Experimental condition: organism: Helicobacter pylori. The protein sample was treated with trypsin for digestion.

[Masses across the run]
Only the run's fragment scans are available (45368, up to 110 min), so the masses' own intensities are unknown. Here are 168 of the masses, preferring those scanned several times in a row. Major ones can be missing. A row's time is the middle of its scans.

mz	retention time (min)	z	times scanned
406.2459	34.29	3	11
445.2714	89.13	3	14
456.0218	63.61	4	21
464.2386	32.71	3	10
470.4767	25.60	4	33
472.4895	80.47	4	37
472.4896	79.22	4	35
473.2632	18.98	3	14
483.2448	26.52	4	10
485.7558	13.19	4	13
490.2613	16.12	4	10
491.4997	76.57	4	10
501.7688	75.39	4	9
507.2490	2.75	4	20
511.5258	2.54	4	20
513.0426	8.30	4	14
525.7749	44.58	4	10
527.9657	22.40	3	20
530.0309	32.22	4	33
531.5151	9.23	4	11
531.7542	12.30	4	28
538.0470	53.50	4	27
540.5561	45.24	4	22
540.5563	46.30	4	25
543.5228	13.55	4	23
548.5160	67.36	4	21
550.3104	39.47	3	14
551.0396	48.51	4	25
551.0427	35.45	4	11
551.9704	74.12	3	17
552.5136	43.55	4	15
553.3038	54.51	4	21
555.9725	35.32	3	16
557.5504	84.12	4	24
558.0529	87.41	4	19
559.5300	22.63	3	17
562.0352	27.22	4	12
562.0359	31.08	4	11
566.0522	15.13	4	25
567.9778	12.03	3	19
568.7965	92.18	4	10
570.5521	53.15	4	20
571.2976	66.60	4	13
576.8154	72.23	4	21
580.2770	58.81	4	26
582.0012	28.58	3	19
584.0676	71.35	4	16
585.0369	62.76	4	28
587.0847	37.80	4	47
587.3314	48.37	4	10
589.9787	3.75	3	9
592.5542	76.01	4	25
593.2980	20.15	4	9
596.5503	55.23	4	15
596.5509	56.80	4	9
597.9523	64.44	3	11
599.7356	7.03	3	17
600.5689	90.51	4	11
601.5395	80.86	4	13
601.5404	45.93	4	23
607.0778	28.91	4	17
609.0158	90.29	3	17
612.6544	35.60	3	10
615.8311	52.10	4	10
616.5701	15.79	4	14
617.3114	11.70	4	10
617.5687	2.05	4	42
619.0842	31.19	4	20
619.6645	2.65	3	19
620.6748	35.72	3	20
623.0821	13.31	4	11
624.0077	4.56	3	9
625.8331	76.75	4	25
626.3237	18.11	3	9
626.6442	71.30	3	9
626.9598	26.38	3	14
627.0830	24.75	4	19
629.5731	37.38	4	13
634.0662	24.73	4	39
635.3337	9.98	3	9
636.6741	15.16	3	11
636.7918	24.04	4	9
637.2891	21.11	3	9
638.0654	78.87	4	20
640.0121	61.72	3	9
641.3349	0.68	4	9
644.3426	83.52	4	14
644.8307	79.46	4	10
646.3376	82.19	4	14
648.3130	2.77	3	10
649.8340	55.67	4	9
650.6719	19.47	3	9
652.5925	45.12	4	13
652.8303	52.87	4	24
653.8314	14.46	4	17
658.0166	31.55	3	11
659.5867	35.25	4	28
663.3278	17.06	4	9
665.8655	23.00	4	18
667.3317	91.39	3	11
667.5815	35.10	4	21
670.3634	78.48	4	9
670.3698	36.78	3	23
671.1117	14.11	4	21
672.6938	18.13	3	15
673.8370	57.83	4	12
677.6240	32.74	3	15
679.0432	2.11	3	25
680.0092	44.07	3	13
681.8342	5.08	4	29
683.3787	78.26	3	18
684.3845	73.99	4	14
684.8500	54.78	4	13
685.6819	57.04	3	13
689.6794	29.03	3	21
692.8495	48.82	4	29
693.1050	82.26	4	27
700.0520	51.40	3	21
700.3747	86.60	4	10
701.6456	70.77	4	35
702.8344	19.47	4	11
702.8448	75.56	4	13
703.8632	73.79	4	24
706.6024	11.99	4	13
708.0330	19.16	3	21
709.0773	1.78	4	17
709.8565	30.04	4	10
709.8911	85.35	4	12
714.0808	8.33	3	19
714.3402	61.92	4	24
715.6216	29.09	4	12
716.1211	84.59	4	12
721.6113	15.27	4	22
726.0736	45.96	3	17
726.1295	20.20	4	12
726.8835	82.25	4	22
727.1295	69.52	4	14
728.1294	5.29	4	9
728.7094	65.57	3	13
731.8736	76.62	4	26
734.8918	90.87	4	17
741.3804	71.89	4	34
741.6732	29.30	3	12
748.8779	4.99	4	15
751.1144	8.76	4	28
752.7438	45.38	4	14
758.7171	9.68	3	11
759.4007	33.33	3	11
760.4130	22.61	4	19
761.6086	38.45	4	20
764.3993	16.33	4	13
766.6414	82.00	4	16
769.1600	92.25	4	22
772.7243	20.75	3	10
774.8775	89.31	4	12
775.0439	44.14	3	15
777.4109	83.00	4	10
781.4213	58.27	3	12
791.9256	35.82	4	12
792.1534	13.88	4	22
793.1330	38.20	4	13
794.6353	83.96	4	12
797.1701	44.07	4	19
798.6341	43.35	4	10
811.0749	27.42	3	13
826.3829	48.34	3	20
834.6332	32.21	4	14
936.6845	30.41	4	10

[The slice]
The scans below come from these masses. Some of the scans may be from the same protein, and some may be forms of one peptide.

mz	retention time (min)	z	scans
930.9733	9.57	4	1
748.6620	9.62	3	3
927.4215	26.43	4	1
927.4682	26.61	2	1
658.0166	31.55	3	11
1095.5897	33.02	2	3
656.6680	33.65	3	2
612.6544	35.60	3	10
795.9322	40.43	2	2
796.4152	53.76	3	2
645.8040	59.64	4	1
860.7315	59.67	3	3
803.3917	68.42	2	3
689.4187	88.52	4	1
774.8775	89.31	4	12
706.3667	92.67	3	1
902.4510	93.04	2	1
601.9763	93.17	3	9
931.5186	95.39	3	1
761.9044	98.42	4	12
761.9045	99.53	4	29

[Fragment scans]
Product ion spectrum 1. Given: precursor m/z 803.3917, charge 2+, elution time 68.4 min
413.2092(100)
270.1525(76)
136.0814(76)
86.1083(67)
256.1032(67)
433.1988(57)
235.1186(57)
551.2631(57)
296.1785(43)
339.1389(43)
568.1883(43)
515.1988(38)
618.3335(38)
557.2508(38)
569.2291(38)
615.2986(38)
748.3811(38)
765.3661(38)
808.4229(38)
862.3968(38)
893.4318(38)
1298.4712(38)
Putative peptide: unidentified

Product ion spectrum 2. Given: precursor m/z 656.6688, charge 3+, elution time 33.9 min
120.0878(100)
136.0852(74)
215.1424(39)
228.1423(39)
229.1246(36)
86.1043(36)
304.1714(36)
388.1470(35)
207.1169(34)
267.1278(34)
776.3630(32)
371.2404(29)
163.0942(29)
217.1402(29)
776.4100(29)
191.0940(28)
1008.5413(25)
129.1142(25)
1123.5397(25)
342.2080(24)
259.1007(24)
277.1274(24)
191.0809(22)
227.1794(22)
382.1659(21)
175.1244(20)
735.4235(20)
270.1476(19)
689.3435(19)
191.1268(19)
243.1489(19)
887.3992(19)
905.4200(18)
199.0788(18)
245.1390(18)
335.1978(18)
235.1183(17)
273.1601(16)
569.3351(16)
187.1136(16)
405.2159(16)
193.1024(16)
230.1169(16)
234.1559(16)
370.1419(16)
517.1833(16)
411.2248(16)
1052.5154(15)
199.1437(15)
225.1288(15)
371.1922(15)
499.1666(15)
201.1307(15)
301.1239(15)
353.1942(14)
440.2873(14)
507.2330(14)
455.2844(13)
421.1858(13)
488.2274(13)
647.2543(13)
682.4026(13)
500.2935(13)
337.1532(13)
Putative peptide: GAVVELLYAFESGNEEIK
Reliability: 90%
Alternative assignments: none found
From: Transcription antitermination protein NusB (nusB, O24853)
Annotation: 689.3435 [y(6)]; 776.3630 [y(7)]; 905.4200 [y(8)]; 1052.5154 [y(9)]; 1123.5397 [y(10)]; 228.1423 [b(3)]; 569.3351 [b(6)]; 682.4026 [b(7)]; 371.2404 [y(3)-H2O]; 887.3992 [y(8)-H2O]

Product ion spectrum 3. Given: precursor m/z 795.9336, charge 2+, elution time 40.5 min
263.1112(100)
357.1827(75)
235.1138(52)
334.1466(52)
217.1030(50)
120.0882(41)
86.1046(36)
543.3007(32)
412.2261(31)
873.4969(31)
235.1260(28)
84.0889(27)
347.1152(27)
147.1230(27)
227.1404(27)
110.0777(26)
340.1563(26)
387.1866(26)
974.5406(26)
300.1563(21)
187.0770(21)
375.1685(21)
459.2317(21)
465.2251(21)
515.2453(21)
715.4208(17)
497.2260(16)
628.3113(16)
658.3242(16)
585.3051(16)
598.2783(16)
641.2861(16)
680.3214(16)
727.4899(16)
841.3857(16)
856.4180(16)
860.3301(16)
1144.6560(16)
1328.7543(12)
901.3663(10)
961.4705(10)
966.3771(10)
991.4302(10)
Putative peptide: FDAIGLTSALQDLVK
Reliability: 90%
Alternative assignments: none found
From: Phosphatidylglycerol--membrane-oligosaccharide glycerophosphotransferase (AM496_03630, A0ABD4B622)
Annotation: 715.4208 [y(6)]; 873.4969 [y(8)]; 974.5406 [y(9)]; 1144.6560 [y(11)]; 1328.7543 [y(13)]; 263.1112 [b(2)]; 334.1466 [b(3)]; 585.3051 [y(5)-NH3]; 235.1138 [a(2)]; 300.1563 [DAI internal]

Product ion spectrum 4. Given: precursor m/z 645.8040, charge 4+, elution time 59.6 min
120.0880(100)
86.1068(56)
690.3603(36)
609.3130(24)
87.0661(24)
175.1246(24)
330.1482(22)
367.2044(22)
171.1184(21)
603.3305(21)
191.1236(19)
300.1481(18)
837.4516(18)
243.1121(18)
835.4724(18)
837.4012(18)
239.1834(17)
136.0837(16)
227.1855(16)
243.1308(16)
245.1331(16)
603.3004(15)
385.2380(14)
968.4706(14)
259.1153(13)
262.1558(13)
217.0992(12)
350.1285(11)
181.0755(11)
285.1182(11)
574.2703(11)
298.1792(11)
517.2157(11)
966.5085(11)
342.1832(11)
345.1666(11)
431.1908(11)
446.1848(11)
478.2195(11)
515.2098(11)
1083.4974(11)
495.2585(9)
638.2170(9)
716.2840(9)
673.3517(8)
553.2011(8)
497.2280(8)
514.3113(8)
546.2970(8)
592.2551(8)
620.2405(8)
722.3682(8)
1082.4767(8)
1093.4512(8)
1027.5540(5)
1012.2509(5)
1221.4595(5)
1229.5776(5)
Putative peptide: AFFDSNSNNALGLFNMFSGNAVSR
Reliability: 90%
Alternative assignments: none found
From: Protein translocase subunit SecY (secY, O25879)
Annotation: 175.1246 [y(1)]; 262.1558 [y(2)]; 546.2970 [y(5)]; 603.3305 [y(6)]; 690.3603 [y(7)]; 837.4012 [y(8)]; 968.4706 [y(9)]; 1082.4767 [y(10)]; 1229.5776 [y(11)]; 245.1331 [y(2)-NH3]; 673.3517 [y(7)-NH3]; 191.1236 [a(2)]; 243.1121 [GNA internal]; 330.1482 [SGNA internal]; 342.1832 [GNAV internal]; 1083.4974 [y(10) iso1]

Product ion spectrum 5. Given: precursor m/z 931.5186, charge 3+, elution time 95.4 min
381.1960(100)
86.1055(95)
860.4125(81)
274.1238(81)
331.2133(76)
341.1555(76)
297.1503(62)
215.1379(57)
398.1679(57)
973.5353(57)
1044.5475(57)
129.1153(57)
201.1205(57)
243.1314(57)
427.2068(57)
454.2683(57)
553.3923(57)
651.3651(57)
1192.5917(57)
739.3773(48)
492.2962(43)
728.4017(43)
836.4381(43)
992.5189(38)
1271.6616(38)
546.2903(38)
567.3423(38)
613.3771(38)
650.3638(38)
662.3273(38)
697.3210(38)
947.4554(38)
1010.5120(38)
Putative peptide: LISWLGPQDLSVLVNIALNSITNPSK
Reliability: 60%
Alternative assignments: none found
From: Toxin (F7218_05675, A0A7K1P1H8), if the peptide is right
Annotation: 546.2903 [y(5)]; 860.4125 [y(8)]; 973.5353 [y(9)]; 1044.5475 [y(10)]; 1271.6616 [y(12)]; 613.3771 [b(5)]; 1010.5120 [b(9)]; 728.4017 [y(7)-H2O]; 992.5189 [b(9)-H2O]; 1192.5917 [b(11)-H2O]; 398.1679 [GPQD internal]

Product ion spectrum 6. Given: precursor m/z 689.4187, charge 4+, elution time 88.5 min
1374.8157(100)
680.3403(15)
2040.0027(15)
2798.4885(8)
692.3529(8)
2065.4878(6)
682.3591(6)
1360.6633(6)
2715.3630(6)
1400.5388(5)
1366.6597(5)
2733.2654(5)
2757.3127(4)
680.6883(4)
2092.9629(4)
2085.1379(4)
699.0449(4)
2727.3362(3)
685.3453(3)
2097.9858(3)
Putative peptide: no reliable match

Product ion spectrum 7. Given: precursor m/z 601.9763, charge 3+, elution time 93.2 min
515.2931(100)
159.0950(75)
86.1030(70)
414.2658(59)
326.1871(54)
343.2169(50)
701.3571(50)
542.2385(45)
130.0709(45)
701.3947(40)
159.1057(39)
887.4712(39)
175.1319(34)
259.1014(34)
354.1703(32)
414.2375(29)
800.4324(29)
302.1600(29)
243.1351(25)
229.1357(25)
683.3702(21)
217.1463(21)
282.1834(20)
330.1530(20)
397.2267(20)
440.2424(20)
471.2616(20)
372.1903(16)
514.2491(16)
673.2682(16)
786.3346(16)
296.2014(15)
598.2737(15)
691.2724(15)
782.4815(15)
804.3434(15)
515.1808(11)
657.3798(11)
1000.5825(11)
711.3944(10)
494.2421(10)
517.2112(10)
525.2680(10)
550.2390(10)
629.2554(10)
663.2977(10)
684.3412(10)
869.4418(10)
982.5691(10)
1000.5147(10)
Putative peptide: EELMGMLLSVWTAPAR
Reliability: 99%
Alternative assignments: none found
From: Large ribosomal subunit protein uL10 (rplJ, P56036)
Annotation: 343.2169 [y(3)]; 414.2375 [y(4)]; 515.2931 [y(5)]; 701.3571 [y(6)]; 800.4324 [y(7)]; 887.4712 [y(8)]; 1000.5825 [y(9)]; 259.1014 [b(2)]; 372.1903 [b(3)]; 691.2724 [b(6)]; 804.3434 [b(7)]; 229.1357 [y(2)-NH3]; 326.1871 [y(3)-NH3]; 397.2267 [y(4)-NH3]; 683.3702 [y(6)-H2O]; 684.3412 [y(6)-NH3]; 869.4418 [y(8)-H2O]; 982.5691 [y(9)-H2O]; 354.1703 [b(3)-H2O]; 542.2385 [b(5)-H2O]; 673.2682 [b(6)-H2O]; 786.3346 [b(7)-H2O]; 243.1351 [EL internal]

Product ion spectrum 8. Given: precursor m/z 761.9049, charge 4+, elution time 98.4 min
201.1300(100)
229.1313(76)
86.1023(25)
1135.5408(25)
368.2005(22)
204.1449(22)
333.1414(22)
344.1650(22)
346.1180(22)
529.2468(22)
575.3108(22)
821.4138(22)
Putative peptide: SLSLDLGKNSDLQSVKNSVNGTLVGNGLSK
Reliability: 60%
Alternative assignments: none found
From: Cytotoxin associated protein A (cagA, A0A286P178), if the peptide is right
Annotation: 575.3108 [y(6)]; 201.1300 [b(2)]

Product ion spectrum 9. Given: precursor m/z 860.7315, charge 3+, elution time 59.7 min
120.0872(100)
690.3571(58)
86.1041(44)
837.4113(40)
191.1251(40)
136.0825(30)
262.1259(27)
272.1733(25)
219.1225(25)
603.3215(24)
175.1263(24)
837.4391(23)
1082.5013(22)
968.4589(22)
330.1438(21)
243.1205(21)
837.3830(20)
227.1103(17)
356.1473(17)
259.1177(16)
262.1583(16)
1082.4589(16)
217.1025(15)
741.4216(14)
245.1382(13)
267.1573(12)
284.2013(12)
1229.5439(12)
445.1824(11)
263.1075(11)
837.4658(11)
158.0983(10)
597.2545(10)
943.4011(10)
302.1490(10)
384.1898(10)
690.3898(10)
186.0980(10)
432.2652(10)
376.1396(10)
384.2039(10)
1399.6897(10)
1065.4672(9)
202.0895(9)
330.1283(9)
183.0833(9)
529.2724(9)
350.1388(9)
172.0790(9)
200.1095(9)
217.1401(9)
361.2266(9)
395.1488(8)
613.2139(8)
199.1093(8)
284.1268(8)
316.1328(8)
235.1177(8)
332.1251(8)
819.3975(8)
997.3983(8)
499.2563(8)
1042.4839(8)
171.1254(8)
Same neutral mass as scan 4, in a different charge state and at about the same time. Shared peaks include that scan's y(2), y(6), y(7), y(8) and y(9).
Putative peptide: AFFDSNSNNALGLFNMFSGNAVSR
Reliability: 90%
Alternative assignments: none found
From: Protein translocase subunit SecY (secY, O25879)
Annotation: 262.1583 [y(2)]; 361.2266 [y(3)]; 432.2652 [y(4)]; 603.3215 [y(6)]; 690.3571 [y(7)]; 837.4113 [y(8)]; 968.4589 [y(9)]; 1082.5013 [y(10)]; 1229.5439 [y(11)]; 1399.6897 [y(13)]; 997.3983 [b(9)]; 158.0983 [y(1)-NH3]; 529.2724 [y(5)-NH3]; 819.3975 [y(8)-H2O]; 1065.4672 [y(10)-NH3]; 191.1251 [a(2)]; 284.2013 [LGL internal]; 330.1438 [SGNA internal]; 332.1251 [FDS-H2O internal]; 350.1388 [FDS internal]

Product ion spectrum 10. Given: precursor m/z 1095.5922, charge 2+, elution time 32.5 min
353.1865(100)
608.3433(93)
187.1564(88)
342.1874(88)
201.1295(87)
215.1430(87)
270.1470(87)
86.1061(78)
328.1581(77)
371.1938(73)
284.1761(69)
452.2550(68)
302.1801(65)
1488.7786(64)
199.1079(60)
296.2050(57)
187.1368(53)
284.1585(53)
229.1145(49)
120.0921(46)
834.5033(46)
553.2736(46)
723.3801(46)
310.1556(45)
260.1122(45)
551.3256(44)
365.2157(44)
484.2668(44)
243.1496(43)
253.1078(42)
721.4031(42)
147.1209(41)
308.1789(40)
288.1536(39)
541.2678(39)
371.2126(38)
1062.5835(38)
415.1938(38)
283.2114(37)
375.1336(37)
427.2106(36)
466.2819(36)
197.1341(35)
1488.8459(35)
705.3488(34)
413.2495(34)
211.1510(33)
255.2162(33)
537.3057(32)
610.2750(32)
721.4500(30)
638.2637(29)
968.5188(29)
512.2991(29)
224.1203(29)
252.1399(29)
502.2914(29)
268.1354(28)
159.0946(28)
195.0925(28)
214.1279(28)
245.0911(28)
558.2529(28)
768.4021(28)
Putative peptide: TLSSLLSPTEVNNLLGVSAFK
Reliability: 99%
Alternative assignments: none found
From: a variant or close relative of Toxin (F7218_05675, A0A7K1P1H8)
Annotation: 365.2157 [y(3)]; 452.2550 [y(4)]; 551.3256 [y(5)]; 608.3433 [y(6)]; 721.4031 [y(7)]; 834.5033 [y(8)]; 1062.5835 [y(10)]; 1488.7786 [y(14)]; 215.1430 [b(2)]; 302.1801 [b(3)]; 502.2914 [b(5)]; 197.1341 [b(2)-H2O]; 284.1585 [b(3)-H2O]; 371.1938 [b(4)-H2O]; 484.2668 [b(5)-H2O]; 187.1368 [a(2)]; 270.1470 [LSS-H2O internal]; 288.1536 [LSS internal]; 328.1581 [VNN internal]; 541.2678 [PTEVN internal]

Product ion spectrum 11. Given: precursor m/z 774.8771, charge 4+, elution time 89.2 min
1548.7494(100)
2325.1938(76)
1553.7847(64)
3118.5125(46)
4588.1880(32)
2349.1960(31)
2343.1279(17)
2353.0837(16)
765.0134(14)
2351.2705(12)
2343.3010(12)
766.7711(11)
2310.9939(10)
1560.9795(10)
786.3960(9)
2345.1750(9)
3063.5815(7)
Putative peptide: LLGASC(cam)LALYLVGC(cam)GNGGGGESPVEMSVNSK
Reliability: 55%
Alternative assignments: ISETETSIFQENYM(ox)LFSRC(cam)KIELNK, 10%
More than one sequence is compatible with the scan.
From: Uncharacterized protein (HPKE_00900, A0A7G1HN17), if the peptide is right
Annotation under the best match: 2310.9939 [y(23)]; 786.3960 [b(8)]; 1548.7494 [b(15)]

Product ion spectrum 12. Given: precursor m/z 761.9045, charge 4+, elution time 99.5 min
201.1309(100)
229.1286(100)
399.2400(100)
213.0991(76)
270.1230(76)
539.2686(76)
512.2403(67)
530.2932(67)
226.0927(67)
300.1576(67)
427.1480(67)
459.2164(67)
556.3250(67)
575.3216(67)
Putative peptide: SLSLDLGKNSDLQSVKNSVNGTLVGNGLSK
Reliability: 60%
Alternative assignments: none found
From: Cytotoxin associated protein A (cagA, A0A286P178), if the peptide is right
Annotation: 575.3216 [y(6)]; 530.2932 [y(11)(2+)]; 201.1309 [b(2)]

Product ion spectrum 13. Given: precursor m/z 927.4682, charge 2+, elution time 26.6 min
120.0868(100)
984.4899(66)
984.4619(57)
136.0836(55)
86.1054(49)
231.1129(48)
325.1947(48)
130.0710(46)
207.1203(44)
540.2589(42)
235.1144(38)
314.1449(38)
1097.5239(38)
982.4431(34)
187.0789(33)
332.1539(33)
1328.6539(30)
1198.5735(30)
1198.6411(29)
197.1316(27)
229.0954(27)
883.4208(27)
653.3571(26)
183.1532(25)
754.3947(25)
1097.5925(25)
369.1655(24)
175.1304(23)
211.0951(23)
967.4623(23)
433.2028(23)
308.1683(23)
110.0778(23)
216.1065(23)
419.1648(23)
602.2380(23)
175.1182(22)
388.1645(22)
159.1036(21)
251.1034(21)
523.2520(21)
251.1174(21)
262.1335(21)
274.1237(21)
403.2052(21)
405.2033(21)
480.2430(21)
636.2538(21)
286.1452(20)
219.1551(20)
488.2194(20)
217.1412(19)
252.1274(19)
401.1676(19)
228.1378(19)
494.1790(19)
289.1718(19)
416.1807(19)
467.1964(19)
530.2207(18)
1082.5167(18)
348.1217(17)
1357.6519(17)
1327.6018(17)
Putative peptide: PLNTTETITETLHNNR
Reliability: 99%
Alternative assignments: none found
From: Toxin (F7218_05675, A0A7K1P1H8)
Annotation: 175.1182 [y(1)]; 289.1718 [y(2)]; 403.2052 [y(3)]; 540.2589 [y(4)]; 653.3571 [y(5)]; 754.3947 [y(6)]; 883.4208 [y(7)]; 984.4899 [y(8)]; 1097.5925 [y(9)]; 1198.6411 [y(10)]; 325.1947 [b(3)]; 523.2520 [y(4)-NH3]; 967.4623 [y(8)-NH3]; 308.1683 [b(3)-NH3]; 1082.5167 [b(10)-H2O]; 183.1532 [a(2)]

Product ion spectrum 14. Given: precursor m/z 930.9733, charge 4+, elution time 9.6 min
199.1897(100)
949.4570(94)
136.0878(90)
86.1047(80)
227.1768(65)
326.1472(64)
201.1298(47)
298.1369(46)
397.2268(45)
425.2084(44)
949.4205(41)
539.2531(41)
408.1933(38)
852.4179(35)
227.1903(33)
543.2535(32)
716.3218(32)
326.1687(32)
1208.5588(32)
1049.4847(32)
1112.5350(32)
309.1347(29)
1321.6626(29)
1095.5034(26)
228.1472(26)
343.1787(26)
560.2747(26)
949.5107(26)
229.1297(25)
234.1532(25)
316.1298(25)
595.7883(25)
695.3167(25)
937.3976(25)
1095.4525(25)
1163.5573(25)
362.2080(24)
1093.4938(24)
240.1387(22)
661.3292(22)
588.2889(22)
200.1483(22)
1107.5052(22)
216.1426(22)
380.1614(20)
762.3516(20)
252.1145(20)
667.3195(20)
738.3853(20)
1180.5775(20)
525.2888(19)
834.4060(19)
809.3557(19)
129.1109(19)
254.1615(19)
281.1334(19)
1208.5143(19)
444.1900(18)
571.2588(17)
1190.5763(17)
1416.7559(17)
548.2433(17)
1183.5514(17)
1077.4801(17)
Putative peptide: LILPSMIEHDQGTIINLGSIAGTYAYPGGNVYGASK
Reliability: 90%
Alternative assignments: none found
From: NAD(P)-dependent oxidoreductase (B0X56_06745, A0ABD6QW26)
Annotation: 234.1532 [y(2)]; 362.2080 [y(4)]; 738.3853 [y(7)]; 852.4179 [y(9)]; 949.4570 [y(10)]; 1112.5350 [y(11)]; 1183.5514 [y(12)]; 1095.5034 [y(32)(3+)]; 227.1768 [b(2)]; 216.1426 [y(2)-H2O]; 834.4060 [y(9)-H2O]; 548.2433 [y(11)-NH3(2+)]

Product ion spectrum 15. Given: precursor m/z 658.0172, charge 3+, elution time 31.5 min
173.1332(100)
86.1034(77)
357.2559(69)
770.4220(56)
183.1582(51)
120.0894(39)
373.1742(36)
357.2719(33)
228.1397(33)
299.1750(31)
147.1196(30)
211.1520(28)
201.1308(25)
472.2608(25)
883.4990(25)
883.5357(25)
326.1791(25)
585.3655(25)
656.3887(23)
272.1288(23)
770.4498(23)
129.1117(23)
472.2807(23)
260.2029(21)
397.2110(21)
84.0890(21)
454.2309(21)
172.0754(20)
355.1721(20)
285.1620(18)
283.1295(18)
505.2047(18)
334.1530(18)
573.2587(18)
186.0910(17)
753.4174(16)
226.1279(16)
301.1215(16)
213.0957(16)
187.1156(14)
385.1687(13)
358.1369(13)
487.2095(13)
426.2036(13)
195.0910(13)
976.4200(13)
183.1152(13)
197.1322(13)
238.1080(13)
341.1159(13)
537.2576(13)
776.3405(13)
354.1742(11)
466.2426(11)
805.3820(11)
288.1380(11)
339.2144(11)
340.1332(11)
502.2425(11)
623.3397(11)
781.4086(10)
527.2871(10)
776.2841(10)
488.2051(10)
Putative peptide: TVGDVFGENGLLNALDPIK
Reliability: 99%
Alternative assignments: none found
From: Toxin (F7218_05675, A0A7K1P1H8)
Annotation: 147.1196 [y(1)]; 260.2029 [y(2)]; 357.2559 [y(3)]; 472.2807 [y(4)]; 585.3655 [y(5)]; 656.3887 [y(6)]; 770.4498 [y(7)]; 883.5357 [y(8)]; 201.1308 [b(2)]; 373.1742 [b(4)]; 472.2608 [b(5)]; 805.3820 [b(8)]; 976.4200 [b(10)]; 228.1397 [y(4)-NH3(2+)]; 753.4174 [y(7)-NH3]; 183.1152 [b(2)-H2O]; 355.1721 [b(4)-H2O]; 454.2309 [b(5)-H2O]; 173.1332 [a(2)]; 272.1288 [VGD internal]; 285.1620 [NGL internal]; 299.1750 [LNA internal]; 301.1215 [GEN internal]; 326.1791 [LDP internal]; 358.1369 [GENG internal]; 397.2110 [ALDP internal]

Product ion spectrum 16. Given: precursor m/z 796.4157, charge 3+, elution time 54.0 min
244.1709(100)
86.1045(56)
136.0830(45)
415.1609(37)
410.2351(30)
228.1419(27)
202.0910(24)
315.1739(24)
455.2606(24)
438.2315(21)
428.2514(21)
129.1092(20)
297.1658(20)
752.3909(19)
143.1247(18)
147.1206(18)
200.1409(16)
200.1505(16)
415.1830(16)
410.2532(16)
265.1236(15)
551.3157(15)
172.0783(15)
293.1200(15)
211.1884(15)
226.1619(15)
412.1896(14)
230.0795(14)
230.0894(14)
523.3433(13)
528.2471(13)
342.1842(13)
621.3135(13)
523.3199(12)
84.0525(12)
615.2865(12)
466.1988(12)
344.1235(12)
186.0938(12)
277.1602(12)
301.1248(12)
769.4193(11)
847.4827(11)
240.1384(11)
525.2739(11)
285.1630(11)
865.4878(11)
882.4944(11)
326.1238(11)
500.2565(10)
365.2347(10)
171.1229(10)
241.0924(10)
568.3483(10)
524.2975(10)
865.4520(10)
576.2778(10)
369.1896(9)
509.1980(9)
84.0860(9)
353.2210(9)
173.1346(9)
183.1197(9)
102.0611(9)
Putative peptide: GLGNILSNIIYEESLNDNAIPK
Reliability: 90%
Alternative assignments: none found
From: Toxin (F7218_05675, A0A7K1P1H8) (or a close relative)
Annotation: 244.1709 [y(2)]; 615.2865 [y(11)(2+)]; 228.1419 [b(3)]; 342.1842 [b(4)]; 455.2606 [b(5)]; 568.3483 [b(6)]; 769.4193 [b(8)]; 882.4944 [b(9)]; 438.2315 [b(5)-NH3]; 551.3157 [b(6)-NH3]; 752.3909 [b(8)-NH3]; 865.4878 [b(9)-NH3]; 200.1409 [a(3)]; 344.1235 [NDN internal]; 415.1609 [NDNA internal]; 428.2514 [NILS internal]

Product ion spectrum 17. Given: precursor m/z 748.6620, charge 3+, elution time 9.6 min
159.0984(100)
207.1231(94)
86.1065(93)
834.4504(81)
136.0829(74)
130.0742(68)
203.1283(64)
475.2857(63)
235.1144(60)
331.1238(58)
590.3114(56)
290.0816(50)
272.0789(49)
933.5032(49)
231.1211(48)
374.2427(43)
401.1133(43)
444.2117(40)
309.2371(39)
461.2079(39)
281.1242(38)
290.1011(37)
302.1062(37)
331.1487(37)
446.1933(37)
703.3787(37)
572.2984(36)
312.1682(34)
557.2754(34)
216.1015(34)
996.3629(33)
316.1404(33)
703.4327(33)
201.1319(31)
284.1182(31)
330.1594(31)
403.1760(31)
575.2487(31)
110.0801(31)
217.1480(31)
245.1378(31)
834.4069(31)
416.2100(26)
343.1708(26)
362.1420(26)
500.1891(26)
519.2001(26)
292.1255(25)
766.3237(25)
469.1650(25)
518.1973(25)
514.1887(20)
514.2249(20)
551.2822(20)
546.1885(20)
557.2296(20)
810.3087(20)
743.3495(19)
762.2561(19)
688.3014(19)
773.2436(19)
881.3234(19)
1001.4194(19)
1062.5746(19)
Putative peptide: AYEC(cam)ELDDWEVMIDTNIK
Reliability: 99%
Alternative assignments: none found
From: NAD(P)-dependent oxidoreductase (B0X56_06745, A0ABD6QW26)
Annotation: 374.2427 [y(3)]; 475.2857 [y(4)]; 590.3114 [y(5)]; 703.3787 [y(6)]; 834.4504 [y(7)]; 933.5032 [y(8)]; 1062.5746 [y(9)]; 235.1144 [b(2)]; 766.3237 [b(6)]; 881.3234 [b(7)]; 996.3629 [b(8)]; 572.2984 [y(5)-H2O]; 331.1238 [DTN internal]; 444.2117 [IDTN internal]; 461.2079 [MIDT internal]; 518.1973 [C(cam)ELD internal]; 546.1885 [DDWE internal]

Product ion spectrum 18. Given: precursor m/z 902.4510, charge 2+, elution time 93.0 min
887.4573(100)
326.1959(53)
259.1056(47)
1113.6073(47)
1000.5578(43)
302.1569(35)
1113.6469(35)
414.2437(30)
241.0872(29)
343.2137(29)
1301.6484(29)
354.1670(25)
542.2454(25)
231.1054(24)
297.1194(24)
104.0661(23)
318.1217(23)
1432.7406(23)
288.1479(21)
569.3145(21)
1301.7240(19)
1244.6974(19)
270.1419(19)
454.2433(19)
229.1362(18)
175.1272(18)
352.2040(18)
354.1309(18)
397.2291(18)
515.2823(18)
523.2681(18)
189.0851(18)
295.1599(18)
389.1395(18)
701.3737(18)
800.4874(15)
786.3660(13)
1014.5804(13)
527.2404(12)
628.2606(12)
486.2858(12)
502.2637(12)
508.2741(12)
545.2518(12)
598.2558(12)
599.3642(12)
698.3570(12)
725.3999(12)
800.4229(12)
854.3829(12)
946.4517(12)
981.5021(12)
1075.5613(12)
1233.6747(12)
The same neutral mass as scan 7, in a different charge state and at about the same time. Shared peaks include that scan's y(3), y(4), y(5), y(6), y(7) and y(8).
Putative peptide: EELMGMLLSVWTAPAR
Reliability: 99%
Alternative assignments: none found
From: Large ribosomal subunit protein uL10 (rplJ, P56036)
Annotation: 343.2137 [y(3)]; 414.2437 [y(4)]; 515.2823 [y(5)]; 701.3737 [y(6)]; 800.4229 [y(7)]; 887.4573 [y(8)]; 1000.5578 [y(9)]; 1113.6469 [y(10)]; 1244.6974 [y(11)]; 1301.7240 [y(12)]; 1432.7406 [y(13)]; 229.1362 [y(2)-NH3]; 397.2291 [y(4)-NH3]; 241.0872 [b(2)-H2O]; 354.1670 [b(3)-H2O]; 542.2454 [b(5)-H2O]; 786.3660 [b(7)-H2O]; 231.1054 [a(2)]; 270.1419 [TAP internal]; 302.1569 [LMG internal]

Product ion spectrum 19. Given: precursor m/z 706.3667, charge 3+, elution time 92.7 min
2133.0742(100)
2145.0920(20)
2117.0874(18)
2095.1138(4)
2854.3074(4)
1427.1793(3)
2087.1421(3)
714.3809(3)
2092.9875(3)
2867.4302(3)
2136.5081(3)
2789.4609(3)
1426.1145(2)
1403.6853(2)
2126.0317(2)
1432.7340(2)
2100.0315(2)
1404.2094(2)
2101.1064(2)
Putative peptide: no reliable match

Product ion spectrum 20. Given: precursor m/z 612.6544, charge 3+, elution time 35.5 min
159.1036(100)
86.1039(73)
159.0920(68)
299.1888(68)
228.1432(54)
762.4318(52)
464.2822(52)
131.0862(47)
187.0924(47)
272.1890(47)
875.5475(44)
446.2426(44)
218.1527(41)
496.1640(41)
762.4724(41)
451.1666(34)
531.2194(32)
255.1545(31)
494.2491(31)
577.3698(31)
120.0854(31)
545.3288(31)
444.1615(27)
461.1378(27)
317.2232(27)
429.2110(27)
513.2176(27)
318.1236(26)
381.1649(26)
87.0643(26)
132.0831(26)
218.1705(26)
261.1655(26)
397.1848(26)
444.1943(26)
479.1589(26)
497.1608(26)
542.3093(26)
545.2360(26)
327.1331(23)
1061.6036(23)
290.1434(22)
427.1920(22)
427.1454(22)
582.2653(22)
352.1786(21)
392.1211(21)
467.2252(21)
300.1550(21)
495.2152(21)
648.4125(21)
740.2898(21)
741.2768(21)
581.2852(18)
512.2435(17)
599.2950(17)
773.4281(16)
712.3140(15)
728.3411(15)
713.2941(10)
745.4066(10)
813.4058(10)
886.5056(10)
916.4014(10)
Putative peptide: SAGNNSLMWLNALFVAK
Reliability: 60%
Alternative assignments: SAGNNSIMWLNALFVAK, 35%
The I/L forms fit the peaks equally well.
From: Toxin (F7218_05675, A0A7K1P1H8)
Annotation under the best match: 218.1527 [y(2)]; 317.2232 [y(3)]; 464.2822 [y(4)]; 577.3698 [y(5)]; 648.4125 [y(6)]; 762.4318 [y(7)]; 875.5475 [y(8)]; 1061.6036 [y(9)]; 444.1943 [b(5)]; 531.2194 [b(6)]; 745.4066 [y(7)-NH3]; 427.1454 [b(5)-NH3]; 513.2176 [b(6)-H2O]; 131.0862 [a(2)]; 429.2110 [NNSL internal]; 446.2426 [NALF internal]; 159.0920 [Imm-W]

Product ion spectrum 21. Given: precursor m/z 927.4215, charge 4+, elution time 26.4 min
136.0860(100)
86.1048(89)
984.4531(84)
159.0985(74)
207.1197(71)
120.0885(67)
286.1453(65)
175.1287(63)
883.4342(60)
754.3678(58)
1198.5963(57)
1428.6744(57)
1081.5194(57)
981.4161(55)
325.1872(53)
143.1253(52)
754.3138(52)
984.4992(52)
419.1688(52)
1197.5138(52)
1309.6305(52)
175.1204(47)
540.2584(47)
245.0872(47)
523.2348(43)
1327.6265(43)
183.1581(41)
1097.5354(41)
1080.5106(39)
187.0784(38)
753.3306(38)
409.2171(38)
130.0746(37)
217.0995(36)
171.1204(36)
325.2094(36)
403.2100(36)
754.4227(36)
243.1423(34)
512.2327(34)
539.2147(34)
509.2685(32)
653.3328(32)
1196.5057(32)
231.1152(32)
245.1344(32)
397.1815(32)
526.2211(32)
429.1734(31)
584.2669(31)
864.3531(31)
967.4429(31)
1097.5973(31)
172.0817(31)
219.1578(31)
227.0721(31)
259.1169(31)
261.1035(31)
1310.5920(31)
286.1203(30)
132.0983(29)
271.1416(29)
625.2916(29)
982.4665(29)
Against scan 13, the neutral mass is about 1852.74 Da heavier. The peaks in common include that scan's y(1), y(3), y(4), y(7), y(8) and y(9).
Putative peptide: ADYLFNNGVHSWSFTNPLNTTETITETLHNNR
Reliability: 90%
Alternative assignments: none found
From: a variant or close relative of Toxin (F7218_05675, A0A7K1P1H8)
Annotation: 175.1204 [y(1)]; 403.2100 [y(3)]; 540.2584 [y(4)]; 653.3328 [y(5)]; 754.4227 [y(6)]; 883.4342 [y(7)]; 984.4992 [y(8)]; 1097.5973 [y(9)]; 1198.5963 [y(10)]; 1327.6265 [y(11)]; 1428.6744 [y(12)]; 187.0784 [b(2)]; 523.2348 [y(4)-NH3]; 967.4429 [y(8)-NH3]; 1080.5106 [y(9)-NH3]; 1309.6305 [y(11)-H2O]; 1310.5920 [y(11)-NH3]; 271.1416 [NGV internal]; 286.1203 [NNG internal]; 325.1872 [NPL internal]

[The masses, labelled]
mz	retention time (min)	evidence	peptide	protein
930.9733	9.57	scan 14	LILPSMIEHDQGTIINLGSIAGTYAYPGGNVYGASK	NAD(P)-dependent oxidoreductase (A0ABD6QW26)
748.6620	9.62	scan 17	AYEC(cam)ELDDWEVMIDTNIK	NAD(P)-dependent oxidoreductase (A0ABD6QW26)
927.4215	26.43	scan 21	ADYLFNNGVHSWSFTNPLNTTETITETLHNNR	a variant or close relative of Toxin (A0A7K1P1H8)
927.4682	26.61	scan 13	PLNTTETITETLHNNR	Toxin (A0A7K1P1H8)
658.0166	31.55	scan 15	TVGDVFGENGLLNALDPIK	Toxin (A0A7K1P1H8)
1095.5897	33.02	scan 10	TLSSLLSPTEVNNLLGVSAFK	a variant or close relative of Toxin (A0A7K1P1H8)
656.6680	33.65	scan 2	GAVVELLYAFESGNEEIK	nusB
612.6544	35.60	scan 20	SAGNNSLMWLNALFVAK (I or L uncertain)	Toxin (A0A7K1P1H8)
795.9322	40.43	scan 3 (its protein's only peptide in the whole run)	FDAIGLTSALQDLVK	Phosphatidylglycerol--membrane-oligosaccharide glycerophosphotransferase (A0ABD4B622) (rests on one peptide)
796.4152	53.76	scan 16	GLGNILSNIIYEESLNDNAIPK	Toxin (A0A7K1P1H8) (or a close relative)
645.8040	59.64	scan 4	AFFDSNSNNALGLFNMFSGNAVSR	secY
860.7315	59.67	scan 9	AFFDSNSNNALGLFNMFSGNAVSR	secY
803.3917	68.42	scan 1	not assigned	-
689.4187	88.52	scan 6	not assigned	-
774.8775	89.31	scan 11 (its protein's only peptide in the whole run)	LLGASC(cam)LALYLVGC(cam)GNGGGGESPVEMSVNSK (uncertain)	Uncharacterized protein (A0A7G1HN17), if the peptide is right (rests on one peptide)
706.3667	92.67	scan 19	not assigned	-
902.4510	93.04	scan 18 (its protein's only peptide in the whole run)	EELMGMLLSVWTAPAR	rplJ (rests on one peptide)
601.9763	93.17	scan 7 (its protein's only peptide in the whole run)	EELMGMLLSVWTAPAR	rplJ (rests on one peptide)
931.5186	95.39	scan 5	LISWLGPQDLSVLVNIALNSITNPSK (uncertain)	Toxin (A0A7K1P1H8), if the peptide is right
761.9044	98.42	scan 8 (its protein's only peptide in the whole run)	SLSLDLGKNSDLQSVKNSVNGTLVGNGLSK (uncertain)	cagA, if the peptide is right (rests on one peptide)
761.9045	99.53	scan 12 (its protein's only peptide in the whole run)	SLSLDLGKNSDLQSVKNSVNGTLVGNGLSK (uncertain)	cagA, if the peptide is right (rests on one peptide)

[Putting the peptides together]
- Scans 10, 13, 15, 16, 20 and 21: 6 peptides of Toxin (F7218_05675, A0A7K1P1H8) or of its close relatives. Scan 5 may belong here too.
- Scans 14 and 17: 2 peptides of NAD(P)-dependent oxidoreductase (B0X56_06745, A0ABD6QW26). These scans cover residues 92-109 and 117-152 of its 250 residues.